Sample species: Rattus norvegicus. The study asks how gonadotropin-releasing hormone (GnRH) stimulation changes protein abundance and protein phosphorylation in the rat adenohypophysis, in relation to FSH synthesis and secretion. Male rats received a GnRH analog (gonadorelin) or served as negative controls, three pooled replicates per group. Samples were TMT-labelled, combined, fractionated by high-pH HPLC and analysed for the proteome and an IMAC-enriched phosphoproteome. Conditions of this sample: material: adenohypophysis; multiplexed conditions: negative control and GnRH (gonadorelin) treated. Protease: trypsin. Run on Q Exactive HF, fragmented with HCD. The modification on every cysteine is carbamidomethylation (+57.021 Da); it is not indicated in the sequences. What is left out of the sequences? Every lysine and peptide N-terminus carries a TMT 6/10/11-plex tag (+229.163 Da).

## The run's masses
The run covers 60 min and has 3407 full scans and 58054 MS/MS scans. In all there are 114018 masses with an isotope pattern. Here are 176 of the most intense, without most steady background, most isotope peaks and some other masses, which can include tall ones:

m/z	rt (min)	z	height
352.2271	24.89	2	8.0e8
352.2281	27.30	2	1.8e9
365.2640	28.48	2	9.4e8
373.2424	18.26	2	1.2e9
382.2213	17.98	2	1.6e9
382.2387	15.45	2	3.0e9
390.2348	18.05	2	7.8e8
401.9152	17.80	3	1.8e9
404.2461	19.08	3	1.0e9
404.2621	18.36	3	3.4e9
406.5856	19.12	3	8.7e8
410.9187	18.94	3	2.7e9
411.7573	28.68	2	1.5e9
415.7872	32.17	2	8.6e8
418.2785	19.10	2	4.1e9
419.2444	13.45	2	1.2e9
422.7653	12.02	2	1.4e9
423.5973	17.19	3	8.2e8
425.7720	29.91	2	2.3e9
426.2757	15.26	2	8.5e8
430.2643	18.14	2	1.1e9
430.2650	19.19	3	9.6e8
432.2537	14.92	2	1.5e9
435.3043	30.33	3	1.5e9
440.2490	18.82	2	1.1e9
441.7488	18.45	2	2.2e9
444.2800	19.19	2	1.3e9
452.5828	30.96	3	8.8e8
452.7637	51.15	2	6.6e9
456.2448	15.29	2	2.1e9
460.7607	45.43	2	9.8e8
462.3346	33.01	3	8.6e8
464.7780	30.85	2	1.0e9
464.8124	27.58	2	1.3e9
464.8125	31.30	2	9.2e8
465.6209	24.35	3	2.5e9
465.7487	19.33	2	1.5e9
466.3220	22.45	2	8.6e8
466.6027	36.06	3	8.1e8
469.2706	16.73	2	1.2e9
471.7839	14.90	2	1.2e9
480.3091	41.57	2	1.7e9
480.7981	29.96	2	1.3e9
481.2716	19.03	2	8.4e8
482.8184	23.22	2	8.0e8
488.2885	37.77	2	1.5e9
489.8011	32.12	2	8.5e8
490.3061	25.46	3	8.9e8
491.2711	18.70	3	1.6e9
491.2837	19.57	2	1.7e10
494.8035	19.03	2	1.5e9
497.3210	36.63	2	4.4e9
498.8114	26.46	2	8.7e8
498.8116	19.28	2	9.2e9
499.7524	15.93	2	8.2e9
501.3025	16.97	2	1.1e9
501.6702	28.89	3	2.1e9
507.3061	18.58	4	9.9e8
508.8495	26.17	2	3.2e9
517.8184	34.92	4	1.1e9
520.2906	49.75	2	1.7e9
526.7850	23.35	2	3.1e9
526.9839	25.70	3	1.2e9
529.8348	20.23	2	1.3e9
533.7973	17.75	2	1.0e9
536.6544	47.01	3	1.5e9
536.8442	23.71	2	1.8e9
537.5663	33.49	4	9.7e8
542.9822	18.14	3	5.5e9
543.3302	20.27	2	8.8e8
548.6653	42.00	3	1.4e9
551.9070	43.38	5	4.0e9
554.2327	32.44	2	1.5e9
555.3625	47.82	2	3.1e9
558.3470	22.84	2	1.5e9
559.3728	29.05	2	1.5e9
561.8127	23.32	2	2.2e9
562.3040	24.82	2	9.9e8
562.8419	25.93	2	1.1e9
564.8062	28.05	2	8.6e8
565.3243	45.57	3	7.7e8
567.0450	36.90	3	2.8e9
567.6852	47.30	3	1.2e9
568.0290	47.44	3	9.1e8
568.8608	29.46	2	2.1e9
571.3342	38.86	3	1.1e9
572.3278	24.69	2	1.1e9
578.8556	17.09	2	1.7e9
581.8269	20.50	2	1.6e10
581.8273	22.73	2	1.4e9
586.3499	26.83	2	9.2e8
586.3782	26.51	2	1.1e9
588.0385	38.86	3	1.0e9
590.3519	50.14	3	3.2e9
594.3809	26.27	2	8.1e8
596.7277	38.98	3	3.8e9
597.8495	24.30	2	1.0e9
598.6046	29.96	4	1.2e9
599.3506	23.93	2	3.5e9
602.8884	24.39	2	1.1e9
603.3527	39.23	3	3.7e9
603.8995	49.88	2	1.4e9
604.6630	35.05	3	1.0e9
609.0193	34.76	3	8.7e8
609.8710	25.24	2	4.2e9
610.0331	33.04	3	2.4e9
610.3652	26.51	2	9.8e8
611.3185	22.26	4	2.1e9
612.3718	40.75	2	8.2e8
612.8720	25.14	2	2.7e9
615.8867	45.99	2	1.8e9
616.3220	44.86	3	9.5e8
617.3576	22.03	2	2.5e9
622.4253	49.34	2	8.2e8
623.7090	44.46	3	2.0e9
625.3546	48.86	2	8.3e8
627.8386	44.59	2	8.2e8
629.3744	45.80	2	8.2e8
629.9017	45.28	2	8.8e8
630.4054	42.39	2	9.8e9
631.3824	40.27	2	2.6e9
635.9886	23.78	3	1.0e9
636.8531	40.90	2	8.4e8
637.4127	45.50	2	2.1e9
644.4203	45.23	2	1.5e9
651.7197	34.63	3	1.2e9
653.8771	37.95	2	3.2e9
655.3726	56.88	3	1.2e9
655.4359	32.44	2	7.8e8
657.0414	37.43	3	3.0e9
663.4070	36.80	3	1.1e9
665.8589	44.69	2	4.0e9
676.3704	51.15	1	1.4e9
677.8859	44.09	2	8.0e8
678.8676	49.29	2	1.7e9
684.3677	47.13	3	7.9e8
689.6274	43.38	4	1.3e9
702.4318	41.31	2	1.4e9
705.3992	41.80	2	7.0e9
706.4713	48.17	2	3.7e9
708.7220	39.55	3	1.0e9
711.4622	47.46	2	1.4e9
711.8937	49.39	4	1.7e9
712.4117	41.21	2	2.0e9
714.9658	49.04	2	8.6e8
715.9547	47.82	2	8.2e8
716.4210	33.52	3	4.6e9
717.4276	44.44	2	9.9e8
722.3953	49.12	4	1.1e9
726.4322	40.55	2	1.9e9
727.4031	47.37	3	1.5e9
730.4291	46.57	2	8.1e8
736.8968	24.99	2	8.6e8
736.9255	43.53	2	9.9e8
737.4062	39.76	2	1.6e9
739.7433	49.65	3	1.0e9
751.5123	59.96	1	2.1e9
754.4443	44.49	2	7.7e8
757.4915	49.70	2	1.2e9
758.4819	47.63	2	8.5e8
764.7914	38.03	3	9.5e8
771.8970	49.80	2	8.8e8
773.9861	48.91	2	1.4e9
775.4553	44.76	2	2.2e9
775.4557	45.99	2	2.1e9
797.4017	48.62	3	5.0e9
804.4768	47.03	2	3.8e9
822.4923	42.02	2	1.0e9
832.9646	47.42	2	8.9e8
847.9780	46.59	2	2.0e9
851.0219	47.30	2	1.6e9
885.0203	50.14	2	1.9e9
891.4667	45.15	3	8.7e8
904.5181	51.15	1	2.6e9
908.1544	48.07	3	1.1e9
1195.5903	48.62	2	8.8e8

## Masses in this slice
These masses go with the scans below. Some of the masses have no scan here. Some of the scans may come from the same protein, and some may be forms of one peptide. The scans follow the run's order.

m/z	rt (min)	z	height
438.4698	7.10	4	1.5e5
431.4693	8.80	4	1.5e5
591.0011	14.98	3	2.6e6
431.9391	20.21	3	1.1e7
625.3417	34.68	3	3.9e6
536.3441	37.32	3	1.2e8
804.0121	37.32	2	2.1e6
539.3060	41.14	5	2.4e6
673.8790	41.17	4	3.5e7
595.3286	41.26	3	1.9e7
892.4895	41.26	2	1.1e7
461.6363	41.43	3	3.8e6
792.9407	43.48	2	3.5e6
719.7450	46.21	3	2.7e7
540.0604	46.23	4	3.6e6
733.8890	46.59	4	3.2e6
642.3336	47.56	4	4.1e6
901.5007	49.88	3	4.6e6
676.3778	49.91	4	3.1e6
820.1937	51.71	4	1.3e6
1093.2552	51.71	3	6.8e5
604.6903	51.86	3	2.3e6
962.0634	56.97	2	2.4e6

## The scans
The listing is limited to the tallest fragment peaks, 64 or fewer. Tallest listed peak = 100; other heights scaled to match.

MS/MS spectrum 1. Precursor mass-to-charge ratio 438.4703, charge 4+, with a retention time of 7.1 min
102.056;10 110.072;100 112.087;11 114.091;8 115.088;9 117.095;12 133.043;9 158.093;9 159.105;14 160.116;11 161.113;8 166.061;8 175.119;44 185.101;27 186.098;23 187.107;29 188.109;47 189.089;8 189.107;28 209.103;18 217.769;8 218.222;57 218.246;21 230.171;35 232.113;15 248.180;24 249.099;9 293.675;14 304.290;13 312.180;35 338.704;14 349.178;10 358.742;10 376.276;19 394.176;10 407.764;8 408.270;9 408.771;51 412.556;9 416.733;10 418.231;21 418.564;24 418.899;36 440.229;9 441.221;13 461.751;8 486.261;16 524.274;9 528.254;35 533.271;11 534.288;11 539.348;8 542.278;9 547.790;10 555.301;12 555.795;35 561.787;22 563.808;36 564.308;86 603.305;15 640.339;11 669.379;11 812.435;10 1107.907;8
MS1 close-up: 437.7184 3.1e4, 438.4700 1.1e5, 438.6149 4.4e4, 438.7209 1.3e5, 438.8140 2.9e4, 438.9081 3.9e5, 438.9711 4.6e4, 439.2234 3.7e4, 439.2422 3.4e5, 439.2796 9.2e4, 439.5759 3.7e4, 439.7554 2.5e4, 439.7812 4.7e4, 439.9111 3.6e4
Fragment assignments: 175.119: y1 +R | 312.180: y2 +H | 441.221: y3 +E | 528.254: y4 +S | 533.271: b7 2+ | 561.787: b8 2+ +G | 158.093: y1-NH3 | 524.274: b7-H2O 2+ | 603.305: b9-H2O 2+ | 102.056: E immonium | 110.072: H immonium | 112.087: R-NH3 immonium | 230.171: cleaved tag
Hits: {"RPWHDGSGTSEHR": "more likely than not"}

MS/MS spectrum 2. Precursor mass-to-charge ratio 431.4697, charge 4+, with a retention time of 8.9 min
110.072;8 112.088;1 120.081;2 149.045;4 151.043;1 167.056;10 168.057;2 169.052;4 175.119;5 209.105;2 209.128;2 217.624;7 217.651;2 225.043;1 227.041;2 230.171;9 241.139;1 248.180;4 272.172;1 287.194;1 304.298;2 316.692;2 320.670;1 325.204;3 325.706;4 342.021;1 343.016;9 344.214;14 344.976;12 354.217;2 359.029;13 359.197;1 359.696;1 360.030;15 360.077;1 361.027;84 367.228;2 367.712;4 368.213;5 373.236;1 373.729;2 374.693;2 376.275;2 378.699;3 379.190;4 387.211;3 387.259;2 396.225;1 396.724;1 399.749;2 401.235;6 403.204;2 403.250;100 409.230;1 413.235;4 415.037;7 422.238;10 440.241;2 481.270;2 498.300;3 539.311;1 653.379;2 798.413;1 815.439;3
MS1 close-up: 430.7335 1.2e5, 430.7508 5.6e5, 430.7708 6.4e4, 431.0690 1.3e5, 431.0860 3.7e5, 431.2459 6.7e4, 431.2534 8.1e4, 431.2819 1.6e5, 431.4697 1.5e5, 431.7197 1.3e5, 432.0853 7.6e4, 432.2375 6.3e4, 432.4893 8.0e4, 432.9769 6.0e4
Fragment assignments: none
Hits: unknown

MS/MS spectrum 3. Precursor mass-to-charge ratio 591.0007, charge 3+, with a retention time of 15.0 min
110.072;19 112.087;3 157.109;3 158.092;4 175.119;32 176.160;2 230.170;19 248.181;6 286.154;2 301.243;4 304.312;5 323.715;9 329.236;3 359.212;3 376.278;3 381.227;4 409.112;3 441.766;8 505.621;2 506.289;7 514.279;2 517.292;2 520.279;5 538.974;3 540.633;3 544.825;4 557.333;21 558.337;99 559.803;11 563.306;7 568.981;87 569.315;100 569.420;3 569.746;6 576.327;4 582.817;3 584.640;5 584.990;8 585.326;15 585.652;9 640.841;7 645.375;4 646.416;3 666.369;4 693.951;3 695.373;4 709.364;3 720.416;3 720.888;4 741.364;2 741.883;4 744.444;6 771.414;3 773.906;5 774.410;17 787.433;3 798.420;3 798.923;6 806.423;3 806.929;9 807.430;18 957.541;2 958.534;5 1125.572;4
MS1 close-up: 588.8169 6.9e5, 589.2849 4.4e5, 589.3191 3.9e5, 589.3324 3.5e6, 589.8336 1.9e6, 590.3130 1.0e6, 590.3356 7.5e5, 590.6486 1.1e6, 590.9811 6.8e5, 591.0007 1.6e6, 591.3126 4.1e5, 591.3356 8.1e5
Fragment assignments: 175.119: y1 +R | 646.416: y3 +KN | 323.715: y3 2+ | 381.227: y4 2+ +D | 514.279: y6 2+ +HE | 720.888: y10 2+ | 558.337: b3 +TNL | 645.375: b4 +S | 744.444: b5 +V | 1125.572: b8 +HED | 157.109: y1-H2O | 158.092: y1-NH3 | 584.990: precursor-H2O 3+ | 585.326: precursor-NH3 3+ | 110.072: H immonium | 112.087: R-NH3 immonium | 230.170: cleaved tag
Hits: {"TNLSVHEDKNR": "almost certain"}

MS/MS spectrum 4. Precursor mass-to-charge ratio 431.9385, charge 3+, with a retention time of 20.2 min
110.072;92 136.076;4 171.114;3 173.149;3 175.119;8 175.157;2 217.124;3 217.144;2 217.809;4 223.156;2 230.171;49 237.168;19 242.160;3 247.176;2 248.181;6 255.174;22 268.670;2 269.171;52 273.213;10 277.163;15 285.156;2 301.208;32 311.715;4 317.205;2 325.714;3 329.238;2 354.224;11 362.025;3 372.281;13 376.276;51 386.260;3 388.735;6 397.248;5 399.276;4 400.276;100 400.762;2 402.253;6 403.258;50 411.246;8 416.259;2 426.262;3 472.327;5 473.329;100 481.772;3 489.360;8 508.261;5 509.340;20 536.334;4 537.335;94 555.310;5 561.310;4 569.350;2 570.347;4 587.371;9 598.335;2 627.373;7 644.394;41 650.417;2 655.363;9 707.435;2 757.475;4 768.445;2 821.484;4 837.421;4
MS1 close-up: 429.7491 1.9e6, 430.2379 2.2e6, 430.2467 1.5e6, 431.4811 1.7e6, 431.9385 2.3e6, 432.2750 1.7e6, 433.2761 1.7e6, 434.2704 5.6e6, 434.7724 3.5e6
Fragment assignments: 376.276: y1 +K | 473.329: y2 +P | 237.168: y2 2+ | 587.371: y3 +N | 644.394: y4 +G | 757.475: y5 +I | 301.208: b1 +A | 400.276: b2 +V | 537.335: b3 +H | 269.171: b3 2+ | 650.417: b4 +I | 325.714: b4 2+ | 707.435: b5 +G | 354.224: b5 2+ | 821.484: b6 +N | 411.246: b6 2+ | 570.347: y3-NH3 | 627.373: y4-NH3 | 273.213: a1 | 372.281: a2 | 509.340: a3 | 426.262: precursor-NH3 3+ | 171.114: internal-IG | 285.156: internal-IGN | 110.072: H immonium | 230.171: cleaved tag
Hits: {"AVHIGNPK": "highly likely"}

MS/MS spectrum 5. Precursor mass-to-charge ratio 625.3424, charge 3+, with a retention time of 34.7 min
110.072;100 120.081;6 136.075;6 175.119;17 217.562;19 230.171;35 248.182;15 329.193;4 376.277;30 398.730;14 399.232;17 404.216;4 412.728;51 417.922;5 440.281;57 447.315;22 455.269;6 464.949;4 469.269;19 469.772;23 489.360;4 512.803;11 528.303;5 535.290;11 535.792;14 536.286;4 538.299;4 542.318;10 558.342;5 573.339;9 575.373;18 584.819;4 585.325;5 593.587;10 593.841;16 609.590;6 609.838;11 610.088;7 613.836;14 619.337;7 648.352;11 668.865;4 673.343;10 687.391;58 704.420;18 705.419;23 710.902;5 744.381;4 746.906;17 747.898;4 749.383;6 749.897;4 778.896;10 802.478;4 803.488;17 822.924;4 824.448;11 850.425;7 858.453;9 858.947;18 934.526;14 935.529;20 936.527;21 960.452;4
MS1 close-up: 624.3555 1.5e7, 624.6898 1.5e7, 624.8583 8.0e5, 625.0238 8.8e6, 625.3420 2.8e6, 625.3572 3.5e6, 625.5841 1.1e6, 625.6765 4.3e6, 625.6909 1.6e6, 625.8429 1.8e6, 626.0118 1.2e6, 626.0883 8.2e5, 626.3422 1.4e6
Fragment assignments: 175.119: y1 +R | 538.299: y4 +LSY | 512.803: y6 2+ +KE | 613.836: y8 2+ +SD | 749.383: y11 2+ +GVD | 648.352: b4 | 850.425: b6 +SD | 668.865: b8 2+ +KE | 619.337: precursor-H2O 3+ | 120.081: F immonium | 136.075: Y immonium | 230.171: cleaved tag
Hits: {"FGVDSDKELSYR": "highly likely"}
Another precursor seems to contribute: ETLNHLMVEQAK/3 at m/z 624.36, with 376.277: y1 | 447.315: y2 | 575.373: y3 | 687.391: b4 | 704.420: y4 | 803.488: y5 | 824.448: b5 | 934.526: y6

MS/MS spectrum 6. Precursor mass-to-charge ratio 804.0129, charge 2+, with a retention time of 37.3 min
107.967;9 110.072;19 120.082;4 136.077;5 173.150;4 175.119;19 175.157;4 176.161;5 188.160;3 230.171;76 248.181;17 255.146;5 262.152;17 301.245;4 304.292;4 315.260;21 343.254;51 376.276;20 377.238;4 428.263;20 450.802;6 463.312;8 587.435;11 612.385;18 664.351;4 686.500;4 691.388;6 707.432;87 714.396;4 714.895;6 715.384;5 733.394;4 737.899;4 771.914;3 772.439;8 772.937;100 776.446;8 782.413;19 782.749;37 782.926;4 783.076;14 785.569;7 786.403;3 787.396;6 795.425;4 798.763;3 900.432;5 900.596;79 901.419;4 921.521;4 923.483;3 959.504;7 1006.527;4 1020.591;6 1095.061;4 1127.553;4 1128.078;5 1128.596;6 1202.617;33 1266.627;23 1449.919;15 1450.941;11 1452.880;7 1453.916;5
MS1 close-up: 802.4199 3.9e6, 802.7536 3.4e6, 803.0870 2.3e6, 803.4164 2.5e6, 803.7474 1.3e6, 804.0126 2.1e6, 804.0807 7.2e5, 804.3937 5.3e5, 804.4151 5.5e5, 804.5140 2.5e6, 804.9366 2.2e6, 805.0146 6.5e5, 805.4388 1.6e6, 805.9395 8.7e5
Fragment assignments: 376.276: y1 +K | 463.312: y2 +S | 707.432: y4 +PF | 921.521: y6 +VD | 1020.591: y7 +V | 587.435: b1 +K | 686.500: b2 +V | 785.569: b3 +V | 900.596: b4 +D | 450.802: b4 2+ | 120.082: F immonium | 230.171: cleaved tag
Hits: {"KVVDPFSK": "almost certain"}

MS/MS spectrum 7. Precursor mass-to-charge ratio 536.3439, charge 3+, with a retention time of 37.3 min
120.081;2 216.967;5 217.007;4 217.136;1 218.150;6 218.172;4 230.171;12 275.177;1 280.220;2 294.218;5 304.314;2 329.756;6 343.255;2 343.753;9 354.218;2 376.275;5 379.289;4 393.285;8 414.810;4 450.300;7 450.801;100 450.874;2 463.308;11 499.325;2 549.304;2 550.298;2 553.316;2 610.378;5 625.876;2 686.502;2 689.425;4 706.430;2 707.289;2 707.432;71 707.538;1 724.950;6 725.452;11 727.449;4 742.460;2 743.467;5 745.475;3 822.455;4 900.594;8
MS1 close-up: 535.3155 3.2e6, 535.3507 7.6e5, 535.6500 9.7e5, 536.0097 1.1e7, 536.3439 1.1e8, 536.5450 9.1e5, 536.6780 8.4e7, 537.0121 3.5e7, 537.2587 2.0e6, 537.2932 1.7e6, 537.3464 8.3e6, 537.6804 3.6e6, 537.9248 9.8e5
Same neutral mass as scan 6, in a different charge state and at about the same time. Recurring here: that scan's b2, b4, b4 2+, y1, y2 and y4.
Fragment assignments: 376.275: y1 +K | 463.308: y2 +S | 610.378: y3 +F | 707.432: y4 +P | 354.218: y4 2+ | 822.455: y5 +D | 294.218: b1 2+ +K | 686.502: b2 +V | 343.753: b2 2+ | 393.285: b3 2+ +V | 900.594: b4 +D | 450.801: b4 2+ | 499.325: b5 2+ +P | 689.425: y4-H2O | 120.081: F immonium | 230.171: cleaved tag
Hits: {"KVVDPFSK": "almost certain"}

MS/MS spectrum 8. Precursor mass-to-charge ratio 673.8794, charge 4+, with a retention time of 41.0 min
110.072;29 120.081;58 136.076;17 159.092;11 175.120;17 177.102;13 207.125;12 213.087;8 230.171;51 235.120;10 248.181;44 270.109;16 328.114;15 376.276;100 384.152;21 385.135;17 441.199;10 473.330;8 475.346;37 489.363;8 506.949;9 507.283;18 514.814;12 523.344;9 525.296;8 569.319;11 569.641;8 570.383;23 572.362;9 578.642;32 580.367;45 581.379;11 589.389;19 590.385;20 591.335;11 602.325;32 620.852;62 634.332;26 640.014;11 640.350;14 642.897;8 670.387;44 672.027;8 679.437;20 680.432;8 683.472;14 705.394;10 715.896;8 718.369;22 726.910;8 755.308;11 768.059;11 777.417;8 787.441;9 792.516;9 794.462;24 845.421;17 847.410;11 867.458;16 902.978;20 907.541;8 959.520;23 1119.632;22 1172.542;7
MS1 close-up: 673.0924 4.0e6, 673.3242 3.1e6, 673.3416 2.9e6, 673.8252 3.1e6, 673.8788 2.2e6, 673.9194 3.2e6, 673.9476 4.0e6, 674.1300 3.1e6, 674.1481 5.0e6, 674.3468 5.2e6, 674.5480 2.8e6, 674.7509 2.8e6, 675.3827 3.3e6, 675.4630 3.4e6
Fragment assignments: 376.276: y1 +K | 523.344: y2 +F | 580.367: y3 +G | 679.437: y4 +V | 792.516: y5 +L | 907.541: y6 +D | 1119.632: y8 +PD | 726.910: y11 2+ +VPH | 514.814: b6 2+ | 620.852: b8 2+ +PD | 670.387: b9 2+ +V | 787.441: b11 2+ +PH | 525.296: b11 3+ | 634.332: b14 3+ +PDD | 672.027: b15 3+ +L | 328.114: internal-PDD | 441.199: internal-PDDL | 110.072: H immonium | 120.081: F immonium | 230.171: cleaved tag
Hits: {"DKGPATPDVPHPDDLVGFK": "almost certain"}

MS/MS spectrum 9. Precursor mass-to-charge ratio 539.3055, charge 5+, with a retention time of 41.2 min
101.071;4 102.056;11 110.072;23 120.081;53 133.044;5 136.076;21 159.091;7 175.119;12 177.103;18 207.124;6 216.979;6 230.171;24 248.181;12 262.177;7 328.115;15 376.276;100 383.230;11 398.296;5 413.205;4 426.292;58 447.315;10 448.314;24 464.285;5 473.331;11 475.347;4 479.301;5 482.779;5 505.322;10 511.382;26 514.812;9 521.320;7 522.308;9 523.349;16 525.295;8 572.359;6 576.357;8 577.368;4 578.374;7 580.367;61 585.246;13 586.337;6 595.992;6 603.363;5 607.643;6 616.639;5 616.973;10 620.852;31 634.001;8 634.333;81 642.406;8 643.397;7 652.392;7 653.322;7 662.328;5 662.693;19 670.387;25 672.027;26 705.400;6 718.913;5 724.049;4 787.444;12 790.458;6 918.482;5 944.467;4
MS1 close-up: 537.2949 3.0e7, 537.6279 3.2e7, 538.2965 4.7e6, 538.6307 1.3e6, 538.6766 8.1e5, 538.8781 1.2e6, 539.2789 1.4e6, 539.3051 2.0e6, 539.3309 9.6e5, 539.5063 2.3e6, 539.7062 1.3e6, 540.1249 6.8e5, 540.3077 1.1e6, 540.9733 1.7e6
The same neutral mass as scan 8, in a different charge state and at about the same time. Shared peaks include that scan's b9 2+, b11 2+, b11 3+, b14 3+, b15 3+, y1, y2 and y3.
Fragment assignments: 376.276: y1 +K | 523.349: y2 +F | 262.177: y2 2+ | 580.367: y3 +G | 464.285: b5 2+ | 514.812: b6 2+ +T | 620.852: b8 2+ +PD | 670.387: b9 2+ +V | 718.913: b10 2+ +P | 787.444: b11 2+ +H | 525.295: b11 3+ | 595.992: b13 3+ +PD | 634.333: b14 3+ +D | 672.027: b15 3+ +L | 328.115: internal-PDD | 413.205: internal-TPDV | 110.072: H immonium | 120.081: F immonium | 230.171: cleaved tag
Hits: {"DKGPATPDVPHPDDLVGFK": "almost certain"}

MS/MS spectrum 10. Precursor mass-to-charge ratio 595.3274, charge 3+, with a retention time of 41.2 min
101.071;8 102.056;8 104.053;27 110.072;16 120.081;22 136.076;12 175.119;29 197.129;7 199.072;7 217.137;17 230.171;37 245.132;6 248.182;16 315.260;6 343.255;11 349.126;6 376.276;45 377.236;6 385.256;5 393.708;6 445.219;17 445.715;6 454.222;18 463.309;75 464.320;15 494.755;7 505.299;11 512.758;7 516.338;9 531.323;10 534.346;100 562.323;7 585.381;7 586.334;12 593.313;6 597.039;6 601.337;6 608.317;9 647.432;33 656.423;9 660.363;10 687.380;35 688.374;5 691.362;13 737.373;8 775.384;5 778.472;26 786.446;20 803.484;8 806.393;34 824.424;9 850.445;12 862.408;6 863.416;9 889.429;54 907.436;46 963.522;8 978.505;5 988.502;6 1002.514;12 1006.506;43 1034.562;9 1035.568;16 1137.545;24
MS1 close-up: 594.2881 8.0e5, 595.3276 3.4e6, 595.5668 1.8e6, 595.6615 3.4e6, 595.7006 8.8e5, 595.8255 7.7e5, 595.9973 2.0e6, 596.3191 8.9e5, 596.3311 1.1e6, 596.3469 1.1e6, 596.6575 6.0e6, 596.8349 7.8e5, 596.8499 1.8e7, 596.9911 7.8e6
Fragment assignments: 376.276: y1 +K | 463.309: y2 +S | 534.346: y3 +A | 647.432: y4 +I | 778.472: y5 +M | 377.236: b1 +F | 505.299: b2 +Q | 562.323: b3 +G | 691.362: b4 +E | 806.393: b5 +D | 907.436: b6 +T | 1006.506: b7 +V | 1137.545: b8 +M | 516.338: y3-H2O | 889.429: b6-H2O | 988.502: b7-H2O | 978.505: a7 | 217.137: internal-MI-CO | 245.132: internal-MI | 101.071: Q immonium | 102.056: E immonium | 104.053: M immonium | 120.081: F immonium | 230.171: cleaved tag
Hits: {"FQGEDTVMIASK": "almost certain"}

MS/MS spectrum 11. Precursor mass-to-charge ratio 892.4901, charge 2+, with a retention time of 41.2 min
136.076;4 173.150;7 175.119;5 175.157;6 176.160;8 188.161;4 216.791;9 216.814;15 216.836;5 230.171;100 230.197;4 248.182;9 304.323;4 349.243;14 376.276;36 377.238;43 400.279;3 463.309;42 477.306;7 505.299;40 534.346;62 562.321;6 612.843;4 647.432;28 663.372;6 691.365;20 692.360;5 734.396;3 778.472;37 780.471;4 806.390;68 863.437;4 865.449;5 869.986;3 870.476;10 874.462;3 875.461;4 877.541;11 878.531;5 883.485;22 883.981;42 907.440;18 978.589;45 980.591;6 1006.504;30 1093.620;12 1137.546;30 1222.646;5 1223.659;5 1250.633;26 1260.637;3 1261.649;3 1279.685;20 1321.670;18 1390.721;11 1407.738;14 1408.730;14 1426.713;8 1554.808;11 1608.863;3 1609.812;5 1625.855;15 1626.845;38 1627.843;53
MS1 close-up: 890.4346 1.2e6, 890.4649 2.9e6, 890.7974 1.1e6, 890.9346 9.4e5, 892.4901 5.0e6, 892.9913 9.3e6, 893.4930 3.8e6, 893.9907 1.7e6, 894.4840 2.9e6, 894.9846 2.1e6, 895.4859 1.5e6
Same neutral mass as scan 10, in a different charge state and at about the same time. Shared peaks include that scan's b6, b7, b8, y1, y2, y3, y4 and y5.
Fragment assignments: 376.276: y1 +K | 463.309: y2 +S | 534.346: y3 +A | 647.432: y4 +I | 778.472: y5 +M | 877.541: y6 +V | 978.589: y7 +T | 1093.620: y8 +D | 1279.685: y10 +GE | 1407.738: y11 +Q | 377.238: b1 +F | 505.299: b2 +Q | 562.321: b3 +G | 691.365: b4 +E | 806.390: b5 +D | 907.440: b6 +T | 1006.504: b7 +V | 1137.546: b8 +M | 1250.633: b9 +I | 1321.670: b10 +A | 1390.721: y11-NH3 | 349.243: a1 | 477.306: a2 | 663.372: a4 | 1222.646: a9 | 883.485: precursor-H2O 2+ | 883.981: precursor-NH3 2+ | 230.171: cleaved tag | 1223.659: a9 iso1 | 1408.730: y11 iso1
Hits: {"FQGEDTVMIASK": "almost certain"}

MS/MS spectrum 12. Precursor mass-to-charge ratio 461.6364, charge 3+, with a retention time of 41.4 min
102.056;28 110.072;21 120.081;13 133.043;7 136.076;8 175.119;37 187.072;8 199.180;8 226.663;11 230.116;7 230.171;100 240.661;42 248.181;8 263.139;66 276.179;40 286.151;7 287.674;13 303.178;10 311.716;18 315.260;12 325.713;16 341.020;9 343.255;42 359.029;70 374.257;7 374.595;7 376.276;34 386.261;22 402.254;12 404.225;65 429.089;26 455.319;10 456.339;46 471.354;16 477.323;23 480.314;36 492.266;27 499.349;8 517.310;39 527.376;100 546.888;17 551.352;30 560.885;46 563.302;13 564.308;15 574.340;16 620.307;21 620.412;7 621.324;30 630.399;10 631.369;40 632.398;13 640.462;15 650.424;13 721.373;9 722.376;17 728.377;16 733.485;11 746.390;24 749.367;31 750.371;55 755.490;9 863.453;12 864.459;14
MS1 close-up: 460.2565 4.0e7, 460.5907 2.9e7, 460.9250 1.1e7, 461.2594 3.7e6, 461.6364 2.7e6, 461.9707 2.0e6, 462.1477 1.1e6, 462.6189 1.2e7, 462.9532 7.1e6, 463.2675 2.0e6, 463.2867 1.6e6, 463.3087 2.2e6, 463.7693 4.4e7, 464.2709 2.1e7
Fragment assignments: 263.139: y2 +PF | 733.485: y4 +LK | 343.255: b1 +L | 480.314: b2 +H | 240.661: b2 2+ | 551.352: b3 +A | 276.179: b3 2+ | 650.424: b4 +V | 325.713: b4 2+ | 560.885: b6 2+ +LK | 315.260: a1 | 110.072: H immonium | 120.081: F immonium | 230.171: cleaved tag
Hits: {"LHAVLKPF": "highly likely"}

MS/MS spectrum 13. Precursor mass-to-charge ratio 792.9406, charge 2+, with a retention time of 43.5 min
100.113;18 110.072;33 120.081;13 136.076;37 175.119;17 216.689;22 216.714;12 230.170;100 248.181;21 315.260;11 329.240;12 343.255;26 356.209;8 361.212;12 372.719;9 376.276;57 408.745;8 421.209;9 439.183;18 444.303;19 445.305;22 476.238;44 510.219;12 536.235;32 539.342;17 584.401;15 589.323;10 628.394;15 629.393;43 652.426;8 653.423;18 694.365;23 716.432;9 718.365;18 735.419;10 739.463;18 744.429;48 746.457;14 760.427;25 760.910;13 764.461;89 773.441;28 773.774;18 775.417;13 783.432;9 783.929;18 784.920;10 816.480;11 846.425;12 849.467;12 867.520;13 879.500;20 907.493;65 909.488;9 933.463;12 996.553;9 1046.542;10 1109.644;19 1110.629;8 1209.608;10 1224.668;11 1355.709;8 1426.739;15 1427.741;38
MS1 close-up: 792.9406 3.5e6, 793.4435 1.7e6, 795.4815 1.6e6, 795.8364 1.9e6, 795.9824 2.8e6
Fragment assignments: 376.276: y1 +K | 539.342: y2 +Y | 652.426: y3 +L | 739.463: y4 +S | 867.520: y5 +Q | 996.553: y6 +E | 1109.644: y7 +L | 1224.668: y8 +D | 361.212: b1 +M | 476.238: b2 +D | 589.323: b3 +L | 718.365: b4 +E | 846.425: b5 +Q | 933.463: b6 +S | 1046.542: b7 +L | 1209.608: b8 +Y | 783.929: precursor-H2O 2+ | 136.076: Y immonium | 230.170: cleaved tag
Hits: {"MDLEQSLYK": "almost certain"}

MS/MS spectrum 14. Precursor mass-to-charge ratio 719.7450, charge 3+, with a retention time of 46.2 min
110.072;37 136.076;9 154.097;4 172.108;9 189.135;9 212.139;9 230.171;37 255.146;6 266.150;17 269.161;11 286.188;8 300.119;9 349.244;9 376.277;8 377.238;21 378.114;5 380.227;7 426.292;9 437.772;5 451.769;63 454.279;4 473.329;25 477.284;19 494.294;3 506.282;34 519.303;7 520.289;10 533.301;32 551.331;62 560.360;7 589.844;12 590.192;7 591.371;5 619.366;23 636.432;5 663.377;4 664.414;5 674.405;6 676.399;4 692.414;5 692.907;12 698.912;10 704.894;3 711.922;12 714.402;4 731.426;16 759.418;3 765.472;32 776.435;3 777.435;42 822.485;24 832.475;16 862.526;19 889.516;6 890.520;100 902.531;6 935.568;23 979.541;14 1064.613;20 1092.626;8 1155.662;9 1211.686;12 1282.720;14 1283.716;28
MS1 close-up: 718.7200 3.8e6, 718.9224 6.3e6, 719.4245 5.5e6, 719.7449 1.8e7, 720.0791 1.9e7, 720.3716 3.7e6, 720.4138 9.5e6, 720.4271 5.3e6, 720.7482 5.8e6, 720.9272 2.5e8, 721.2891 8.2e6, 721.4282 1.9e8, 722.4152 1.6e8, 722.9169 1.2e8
Fragment assignments: 376.277: y1 +K | 473.329: y2 +P | 560.360: y3 +S | 674.405: y4 +N | 731.426: y5 +G | 832.475: y6 +T | 979.541: y7 +F | 1092.626: y8 +L | 426.292: b2 +PV | 636.432: b4 +PL | 765.472: b5 +E | 902.531: b6 +H | 451.769: b6 2+ | 533.301: b7 2+ +Y | 589.844: b8 2+ +L | 663.377: b9 2+ +F | 714.402: y5-NH3 | 704.894: b10-H2O 2+ | 110.072: H immonium | 136.076: Y immonium | 230.171: cleaved tag
Hits: {"PVPLEHYLFTGNSPK": "almost certain"}

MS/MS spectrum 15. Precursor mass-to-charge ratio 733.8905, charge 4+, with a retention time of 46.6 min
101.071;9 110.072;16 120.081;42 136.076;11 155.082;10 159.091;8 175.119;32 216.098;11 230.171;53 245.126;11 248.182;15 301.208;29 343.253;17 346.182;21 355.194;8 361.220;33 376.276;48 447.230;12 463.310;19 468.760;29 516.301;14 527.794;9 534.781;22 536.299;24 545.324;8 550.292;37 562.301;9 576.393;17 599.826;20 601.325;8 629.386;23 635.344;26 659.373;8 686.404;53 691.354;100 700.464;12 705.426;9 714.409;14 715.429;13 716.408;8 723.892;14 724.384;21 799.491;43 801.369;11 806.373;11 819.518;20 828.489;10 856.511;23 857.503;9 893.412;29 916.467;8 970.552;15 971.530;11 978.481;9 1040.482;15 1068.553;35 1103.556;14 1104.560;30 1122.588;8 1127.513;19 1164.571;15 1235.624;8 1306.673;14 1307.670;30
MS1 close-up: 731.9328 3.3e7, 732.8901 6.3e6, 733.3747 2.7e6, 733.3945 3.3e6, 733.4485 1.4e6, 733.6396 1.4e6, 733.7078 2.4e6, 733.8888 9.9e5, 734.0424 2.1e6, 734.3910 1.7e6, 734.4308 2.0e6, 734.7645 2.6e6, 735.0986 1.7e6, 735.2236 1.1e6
Fragment assignments: 175.119: y1 +R | 1068.553: y11 | 534.781: y11 2+ | 301.208: b1 +A | 545.324: b3 +PF | 659.373: b4 +N | 916.467: b6 +QE | 1307.670: y26-NH3 2+ | 101.071: Q immonium | 120.081: F immonium | 230.171: cleaved tag
Hits: {"APFNQEGQSTGPPPLIPGLGQQGAQGR with an M+1 precursor": "about even"}

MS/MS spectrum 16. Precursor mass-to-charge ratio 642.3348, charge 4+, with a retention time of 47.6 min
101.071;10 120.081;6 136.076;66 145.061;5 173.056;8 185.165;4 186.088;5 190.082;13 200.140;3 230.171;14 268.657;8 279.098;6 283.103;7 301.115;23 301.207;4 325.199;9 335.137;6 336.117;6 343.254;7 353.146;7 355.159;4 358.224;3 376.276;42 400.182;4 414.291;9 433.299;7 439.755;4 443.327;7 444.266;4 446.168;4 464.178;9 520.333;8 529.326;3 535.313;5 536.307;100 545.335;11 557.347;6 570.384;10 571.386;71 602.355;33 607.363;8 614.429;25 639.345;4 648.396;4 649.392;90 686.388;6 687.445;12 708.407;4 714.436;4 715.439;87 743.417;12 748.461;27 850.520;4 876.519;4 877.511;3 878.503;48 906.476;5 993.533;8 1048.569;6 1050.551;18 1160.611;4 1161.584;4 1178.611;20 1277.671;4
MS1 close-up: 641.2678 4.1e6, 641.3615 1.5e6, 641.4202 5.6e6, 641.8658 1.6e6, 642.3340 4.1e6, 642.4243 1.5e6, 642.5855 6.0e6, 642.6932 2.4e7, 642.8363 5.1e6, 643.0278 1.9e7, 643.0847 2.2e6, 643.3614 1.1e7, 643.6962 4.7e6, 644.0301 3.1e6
Fragment assignments: 376.276: y1 +K | 433.299: y2 +G | 520.333: y3 +S | 607.363: y4 +S | 708.407: y5 +T | 444.266: b2 +DV | 557.347: b3 +L | 686.388: b4 +E | 743.417: b5 +G | 906.476: b6 +Y | 1161.584: b9-H2O | 101.071: Q immonium | 120.081: F immonium | 136.076: Y immonium | 230.171: cleaved tag
Hits: {"DVLEGYN[Deamidated]GTIFAYGQTSSGK": "more likely than not", "DVLEGYNGTIFAYGQ[Deamidated]TSSGK": "less likely"}

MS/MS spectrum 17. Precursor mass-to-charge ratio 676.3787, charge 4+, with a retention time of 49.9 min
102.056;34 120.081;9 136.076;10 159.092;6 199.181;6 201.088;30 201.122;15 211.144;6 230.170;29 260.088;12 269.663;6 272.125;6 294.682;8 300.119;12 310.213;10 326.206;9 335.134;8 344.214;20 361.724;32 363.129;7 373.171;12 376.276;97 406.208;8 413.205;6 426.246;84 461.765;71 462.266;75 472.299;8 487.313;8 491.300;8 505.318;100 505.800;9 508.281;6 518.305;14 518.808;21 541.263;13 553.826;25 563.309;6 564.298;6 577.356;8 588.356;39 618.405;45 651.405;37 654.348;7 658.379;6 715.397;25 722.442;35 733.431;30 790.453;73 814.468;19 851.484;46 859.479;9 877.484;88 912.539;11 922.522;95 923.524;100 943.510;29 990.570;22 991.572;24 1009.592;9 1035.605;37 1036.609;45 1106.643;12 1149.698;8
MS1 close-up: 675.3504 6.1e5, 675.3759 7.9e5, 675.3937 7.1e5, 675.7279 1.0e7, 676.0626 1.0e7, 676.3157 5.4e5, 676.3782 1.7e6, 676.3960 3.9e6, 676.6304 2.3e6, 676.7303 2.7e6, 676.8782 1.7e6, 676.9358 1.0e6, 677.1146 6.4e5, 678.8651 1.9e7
Fragment assignments: 491.300: y2 +KD | 588.356: y3 +P | 294.682: y3 2+ | 912.539: y6 +PNL | 1009.592: y7 +P | 1106.643: y8 +P | 553.826: y8 2+ | 472.299: b2 +EI | 658.379: b3 +W | 715.397: b4 +G | 814.468: b5 +V | 943.510: b6 +E | 991.572: y7-H2O | 102.056: E immonium | 159.092: W immonium | 230.170: cleaved tag
Hits: {"EIWGVEPSDLQIPPPNLPKD": "highly likely"}
Another precursor seems to contribute: NPPLAEALLSGDLEK/3 at m/z 675.73, with 376.276: y1 | 505.318: y2 | 618.405: y3 | 651.405: b4 | 722.442: b5 | 733.431: y4 | 790.453: y5 | 851.484: b6 | 877.484: y6 | 922.522: b7 | 990.570: y7 | 1035.605: b8

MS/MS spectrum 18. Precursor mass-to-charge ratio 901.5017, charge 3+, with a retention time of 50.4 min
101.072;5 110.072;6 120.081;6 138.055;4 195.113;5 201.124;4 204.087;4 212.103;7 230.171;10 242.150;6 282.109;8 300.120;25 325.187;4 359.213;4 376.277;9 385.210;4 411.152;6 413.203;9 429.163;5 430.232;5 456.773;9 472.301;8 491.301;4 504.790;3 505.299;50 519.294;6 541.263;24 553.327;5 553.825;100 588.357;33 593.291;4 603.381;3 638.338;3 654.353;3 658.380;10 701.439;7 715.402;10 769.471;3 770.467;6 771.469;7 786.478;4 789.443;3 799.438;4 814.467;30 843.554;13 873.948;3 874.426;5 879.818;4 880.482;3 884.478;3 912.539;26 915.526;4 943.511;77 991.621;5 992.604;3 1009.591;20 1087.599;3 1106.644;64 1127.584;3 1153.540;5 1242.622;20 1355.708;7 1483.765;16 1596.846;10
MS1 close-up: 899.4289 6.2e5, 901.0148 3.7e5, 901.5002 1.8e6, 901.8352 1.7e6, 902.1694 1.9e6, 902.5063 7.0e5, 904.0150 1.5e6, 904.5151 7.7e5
The same neutral mass as scan 17, in a different charge state. The peaks in common include that scan's b5, b6, y2, y3, y6, y7, y8 and y8 2+.
Fragment assignments: 491.301: y2 +KD | 588.357: y3 +P | 701.439: y4 +L | 912.539: y6 +PN | 456.773: y6 2+ | 1009.591: y7 +P | 505.299: y7 2+ | 1106.644: y8 +P | 553.825: y8 2+ | 359.213: b1 +E | 472.301: b2 +I | 658.380: b3 +W | 715.402: b4 +G | 814.467: b5 +V | 943.511: b6 +E | 1242.622: b9 +PSD | 1355.708: b10 +L | 1483.765: b11 +Q | 1596.846: b12 +I | 786.478: a5 | 195.113: internal-PP | 212.103: internal-PN | 242.150: internal-LQ | 282.109: internal-PSD-H2O | 300.120: internal-PSD | 325.187: internal-PNL | 413.203: internal-VEPS | 429.163: internal-EPSD | 519.294: internal-PPPNL | 541.263: internal-PSDLQ | 101.072: Q immonium | 230.171: cleaved tag
Hits: {"EIWGVEPSDLQIPPPNLPKD": "almost certain"}

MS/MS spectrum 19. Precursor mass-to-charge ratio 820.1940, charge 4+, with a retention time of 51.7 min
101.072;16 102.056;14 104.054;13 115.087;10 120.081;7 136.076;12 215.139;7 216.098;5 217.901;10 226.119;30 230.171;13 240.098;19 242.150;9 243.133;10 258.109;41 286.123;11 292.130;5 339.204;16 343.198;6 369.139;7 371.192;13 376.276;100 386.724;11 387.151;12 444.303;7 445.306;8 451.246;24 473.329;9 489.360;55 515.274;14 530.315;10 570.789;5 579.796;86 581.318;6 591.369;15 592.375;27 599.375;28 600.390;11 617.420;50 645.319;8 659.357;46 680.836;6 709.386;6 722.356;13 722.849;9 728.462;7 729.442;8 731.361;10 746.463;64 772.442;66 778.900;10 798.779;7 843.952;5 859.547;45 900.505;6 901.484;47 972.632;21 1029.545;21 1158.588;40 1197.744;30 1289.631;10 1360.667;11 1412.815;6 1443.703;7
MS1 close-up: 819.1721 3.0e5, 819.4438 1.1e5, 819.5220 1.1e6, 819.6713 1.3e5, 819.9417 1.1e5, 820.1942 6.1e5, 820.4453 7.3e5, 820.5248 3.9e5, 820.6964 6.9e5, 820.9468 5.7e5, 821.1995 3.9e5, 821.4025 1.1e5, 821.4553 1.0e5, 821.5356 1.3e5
Fragment assignments: 376.276: y1 +K | 489.360: y2 +L | 617.420: y3 +Q | 746.463: y4 +E | 859.547: y5 +L | 972.632: y6 +L | 1197.744: y8 +PQ | 599.375: y8 2+ | 530.315: b3 +TQA | 659.357: b4 +E | 772.442: b5 +I | 901.484: b6 +E | 1029.545: b7 +Q | 1158.588: b8 +E | 1289.631: b9 +M | 1360.667: b10 +A | 600.390: y3-NH3 | 729.442: y4-NH3 | 900.505: y13-NH3 2+ | 1443.703: b11-H2O | 215.139: internal-TL | 216.098: internal-TN | 226.119: internal-PQ | 240.098: internal-EQ-H2O | 242.150: internal-LQ | 243.133: internal-EI | 258.109: internal-EQ | 292.130: internal-QY | 339.204: internal-PQL | 343.198: internal-TLQ | 369.139: internal-EQE-H2O | 371.192: internal-IEQ | 387.151: internal-EQE | 709.386: internal-PQLLEQ | 101.072: Q immonium | 102.056: E immonium | 104.054: M immonium | 136.076: Y immonium | 230.171: cleaved tag
Hits: {"TQAEIEQEMATLQYTNPQLLEQLK": "almost certain"}

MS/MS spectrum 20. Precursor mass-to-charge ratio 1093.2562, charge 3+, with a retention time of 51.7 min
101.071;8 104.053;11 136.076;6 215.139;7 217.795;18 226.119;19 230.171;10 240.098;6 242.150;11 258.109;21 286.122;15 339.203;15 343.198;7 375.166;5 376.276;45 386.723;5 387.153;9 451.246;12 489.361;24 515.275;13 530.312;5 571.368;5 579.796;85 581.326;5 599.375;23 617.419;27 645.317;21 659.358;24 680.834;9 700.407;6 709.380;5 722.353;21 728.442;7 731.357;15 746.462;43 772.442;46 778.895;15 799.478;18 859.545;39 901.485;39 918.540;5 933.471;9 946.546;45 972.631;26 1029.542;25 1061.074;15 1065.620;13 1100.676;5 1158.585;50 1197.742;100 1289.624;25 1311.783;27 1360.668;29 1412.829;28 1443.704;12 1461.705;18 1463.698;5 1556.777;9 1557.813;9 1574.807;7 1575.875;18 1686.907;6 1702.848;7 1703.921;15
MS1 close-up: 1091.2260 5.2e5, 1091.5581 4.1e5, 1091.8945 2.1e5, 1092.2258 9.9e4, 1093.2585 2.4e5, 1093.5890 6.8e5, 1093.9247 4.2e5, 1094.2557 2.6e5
Same neutral mass as scan 19, in a different charge state and at about the same time. Recurring here: that scan's y1, y2, y3, y4, y5, y6, y8 and y8 2+.
Fragment assignments: 376.276: y1 +K | 489.361: y2 +L | 617.419: y3 +Q | 746.462: y4 +E | 859.545: y5 +L | 972.631: y6 +L | 1197.742: y8 +PQ | 599.375: y8 2+ | 1311.783: y9 +N | 1412.829: y10 +T | 530.312: b3 +TQA | 659.358: b4 +E | 772.442: b5 +I | 901.485: b6 +E | 1029.542: b7 +Q | 1158.585: b8 +E | 1289.624: b9 +M | 1360.668: b10 +A | 1461.705: b11 +T | 1574.807: b12 +L | 1702.848: b13 +Q | 1443.704: b11-H2O | 1556.777: b12-H2O | 215.139: internal-TL | 226.119: internal-PQ | 240.098: internal-EQ-H2O | 242.150: internal-LQ | 258.109: internal-EQ | 339.203: internal-PQL | 343.198: internal-TLQ | 387.153: internal-EQE | 581.326: internal-PQLLE | 101.071: Q immonium | 104.053: M immonium | 136.076: Y immonium | 230.171: cleaved tag
Hits: {"TQAEIEQEMATLQYTNPQLLEQLK": "almost certain"}

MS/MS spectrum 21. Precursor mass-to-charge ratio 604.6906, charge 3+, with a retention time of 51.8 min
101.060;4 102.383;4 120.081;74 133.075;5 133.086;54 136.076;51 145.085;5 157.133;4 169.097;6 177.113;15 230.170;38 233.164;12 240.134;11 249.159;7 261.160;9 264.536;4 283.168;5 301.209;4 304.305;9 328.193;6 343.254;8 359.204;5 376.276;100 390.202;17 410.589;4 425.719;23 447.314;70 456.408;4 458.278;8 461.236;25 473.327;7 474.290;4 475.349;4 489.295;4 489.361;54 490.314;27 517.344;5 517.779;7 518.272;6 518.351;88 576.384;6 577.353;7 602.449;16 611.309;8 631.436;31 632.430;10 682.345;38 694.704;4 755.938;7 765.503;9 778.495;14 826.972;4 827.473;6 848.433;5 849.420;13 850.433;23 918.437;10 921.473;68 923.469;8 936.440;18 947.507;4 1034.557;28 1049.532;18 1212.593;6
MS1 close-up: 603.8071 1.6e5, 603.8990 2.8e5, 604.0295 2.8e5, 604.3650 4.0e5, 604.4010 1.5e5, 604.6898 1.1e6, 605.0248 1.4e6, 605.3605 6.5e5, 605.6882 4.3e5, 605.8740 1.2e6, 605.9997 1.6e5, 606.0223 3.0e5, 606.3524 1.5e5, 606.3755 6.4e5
Fragment assignments: 376.276: y1 +K | 447.314: y2 +A | 518.351: y3 +A | 631.436: y4 +L | 611.309: b3 +YSM | 682.345: b4 +A | 850.433: b6 +PA | 921.473: b7 +A | 1034.557: b8 +L | 169.097: internal-AP | 233.164: internal-LF-CO | 240.134: internal-APA | 261.160: internal-LF | 120.081: F immonium | 136.076: Y immonium | 230.170: cleaved tag
Hits: {"YSMAPAALFLAAK": "almost certain"}

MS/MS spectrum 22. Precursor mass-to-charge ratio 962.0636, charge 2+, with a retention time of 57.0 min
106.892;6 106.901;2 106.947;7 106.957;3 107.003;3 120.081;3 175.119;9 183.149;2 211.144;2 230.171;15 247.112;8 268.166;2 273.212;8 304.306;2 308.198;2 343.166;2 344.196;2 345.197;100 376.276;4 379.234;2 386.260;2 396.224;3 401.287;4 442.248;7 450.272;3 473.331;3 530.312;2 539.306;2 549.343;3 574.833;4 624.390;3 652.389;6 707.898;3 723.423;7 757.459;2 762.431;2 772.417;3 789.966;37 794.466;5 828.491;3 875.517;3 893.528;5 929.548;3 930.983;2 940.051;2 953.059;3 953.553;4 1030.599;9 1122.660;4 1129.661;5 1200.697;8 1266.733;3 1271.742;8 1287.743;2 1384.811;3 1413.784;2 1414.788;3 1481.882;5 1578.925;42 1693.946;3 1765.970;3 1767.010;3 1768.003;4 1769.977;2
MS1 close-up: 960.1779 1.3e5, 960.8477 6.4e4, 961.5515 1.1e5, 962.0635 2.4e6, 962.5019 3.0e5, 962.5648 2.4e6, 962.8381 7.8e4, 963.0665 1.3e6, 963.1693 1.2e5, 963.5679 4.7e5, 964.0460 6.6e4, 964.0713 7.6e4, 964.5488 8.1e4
Fragment assignments: 175.119: y1 +R | 401.287: y3 +LL | 757.459: y6 +VQE | 828.491: y7 +A | 929.548: y8 +T | 1030.599: y9 +T | 1129.661: y10 +V | 1200.697: y11 +A | 1271.742: y12 +A | 1384.811: y13 +L | 1481.882: y14 +P | 1578.925: y15 +P | 789.966: y15 2+ | 345.197: b1 +D | 442.248: b2 +P | 539.306: b3 +P | 652.389: b4 +L | 723.423: b5 +A | 794.466: b6 +A | 893.528: b7 +V | 875.517: b7-H2O | 624.390: a4 | 953.059: precursor-H2O 2+ | 953.553: precursor-NH3 2+ | 183.149: internal-PL-CO | 211.144: internal-PL | 308.198: internal-PPL | 379.234: internal-PPLA | 450.272: internal-PPLAA | 549.343: internal-PPLAAV | 230.171: cleaved tag
Hits: {"DPPLAAVTTAVQELLR": "almost certain"}

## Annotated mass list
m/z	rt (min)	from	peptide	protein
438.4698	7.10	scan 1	RPWHDGSGTSEHR (uncertain)	Wdr33, if the peptide is right
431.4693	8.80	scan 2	no label	-
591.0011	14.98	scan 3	TNLSVHEDKNR	Kif5b (or a close relative)
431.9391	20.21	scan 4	AVHIGNPK	Farsb
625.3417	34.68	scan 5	FGVDSDKELSYR	Ccnt1
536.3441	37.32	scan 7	KVVDPFSK	Rps3a
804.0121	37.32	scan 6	KVVDPFSK	Rps3a
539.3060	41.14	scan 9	DKGPATPDVPHPDDLVGFK	Skic2
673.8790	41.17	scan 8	DKGPATPDVPHPDDLVGFK	Skic2
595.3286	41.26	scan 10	FQGEDTVMIASK	Kif5b
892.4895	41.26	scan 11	FQGEDTVMIASK	Kif5b
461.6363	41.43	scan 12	LHAVLKPF	Smarca1
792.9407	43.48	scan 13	MDLEQSLYK	Smarca1
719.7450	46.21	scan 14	PVPLEHYLFTGNSPK	Skic2
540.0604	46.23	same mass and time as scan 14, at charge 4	PVPLEHYLFTGNSPK	Skic2
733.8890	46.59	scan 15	APFNQEGQSTGPPPLIPGLGQQGAQGR with an M+1 precursor (uncertain)	Wdr33, if the peptide is right
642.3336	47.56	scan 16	DVLEGYN[Deamidated]GTIFAYGQTSSGK (uncertain)	Kif5b (or a close relative)
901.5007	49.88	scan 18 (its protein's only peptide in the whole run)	EIWGVEPSDLQIPPPNLPKD	Pygb (rests on one peptide)
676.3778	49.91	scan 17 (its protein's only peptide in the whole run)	EIWGVEPSDLQIPPPNLPKD	Pygb (rests on one peptide)
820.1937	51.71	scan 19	TQAEIEQEMATLQYTNPQLLEQLK	Wdr33
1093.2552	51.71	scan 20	TQAEIEQEMATLQYTNPQLLEQLK	Wdr33
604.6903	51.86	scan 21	YSMAPAALFLAAK	Ccnt1
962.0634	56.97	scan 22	DPPLAAVTTAVQELLR	Skic2

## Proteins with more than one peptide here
- Scans 3, 10, 11 and 16: 3 peptides of Kinesin-1 heavy chain (Kif5b, Q2PQA9). These scans cover residues 33-44, 72-91 and 151-161 of its 963 residues. 2 of the peptides could also come from a close relative.
- Scans 5 and 21: 2 peptides of Cyclin-T1 (Ccnt1, A0ABK0LWR1). These scans cover residues 27-38 and 81-93 of its 724 residues.
- Scans 8, 9, 14 and 22: 3 peptides of SKI2 subunit of superkiller complex (Skic2, A0ABK0KVJ4). These scans cover residues 481-495, 885-903 and 953-968 of its 1244 residues.
- Scans 12 and 13: 2 peptides of SWI/SNF related, matrix associated, actin dependent regulator of chromatin, subfamily a, member 1 (Smarca1, A0A8I5YCJ3). These scans cover residues 391-398 and 712-720 of its 1068 residues.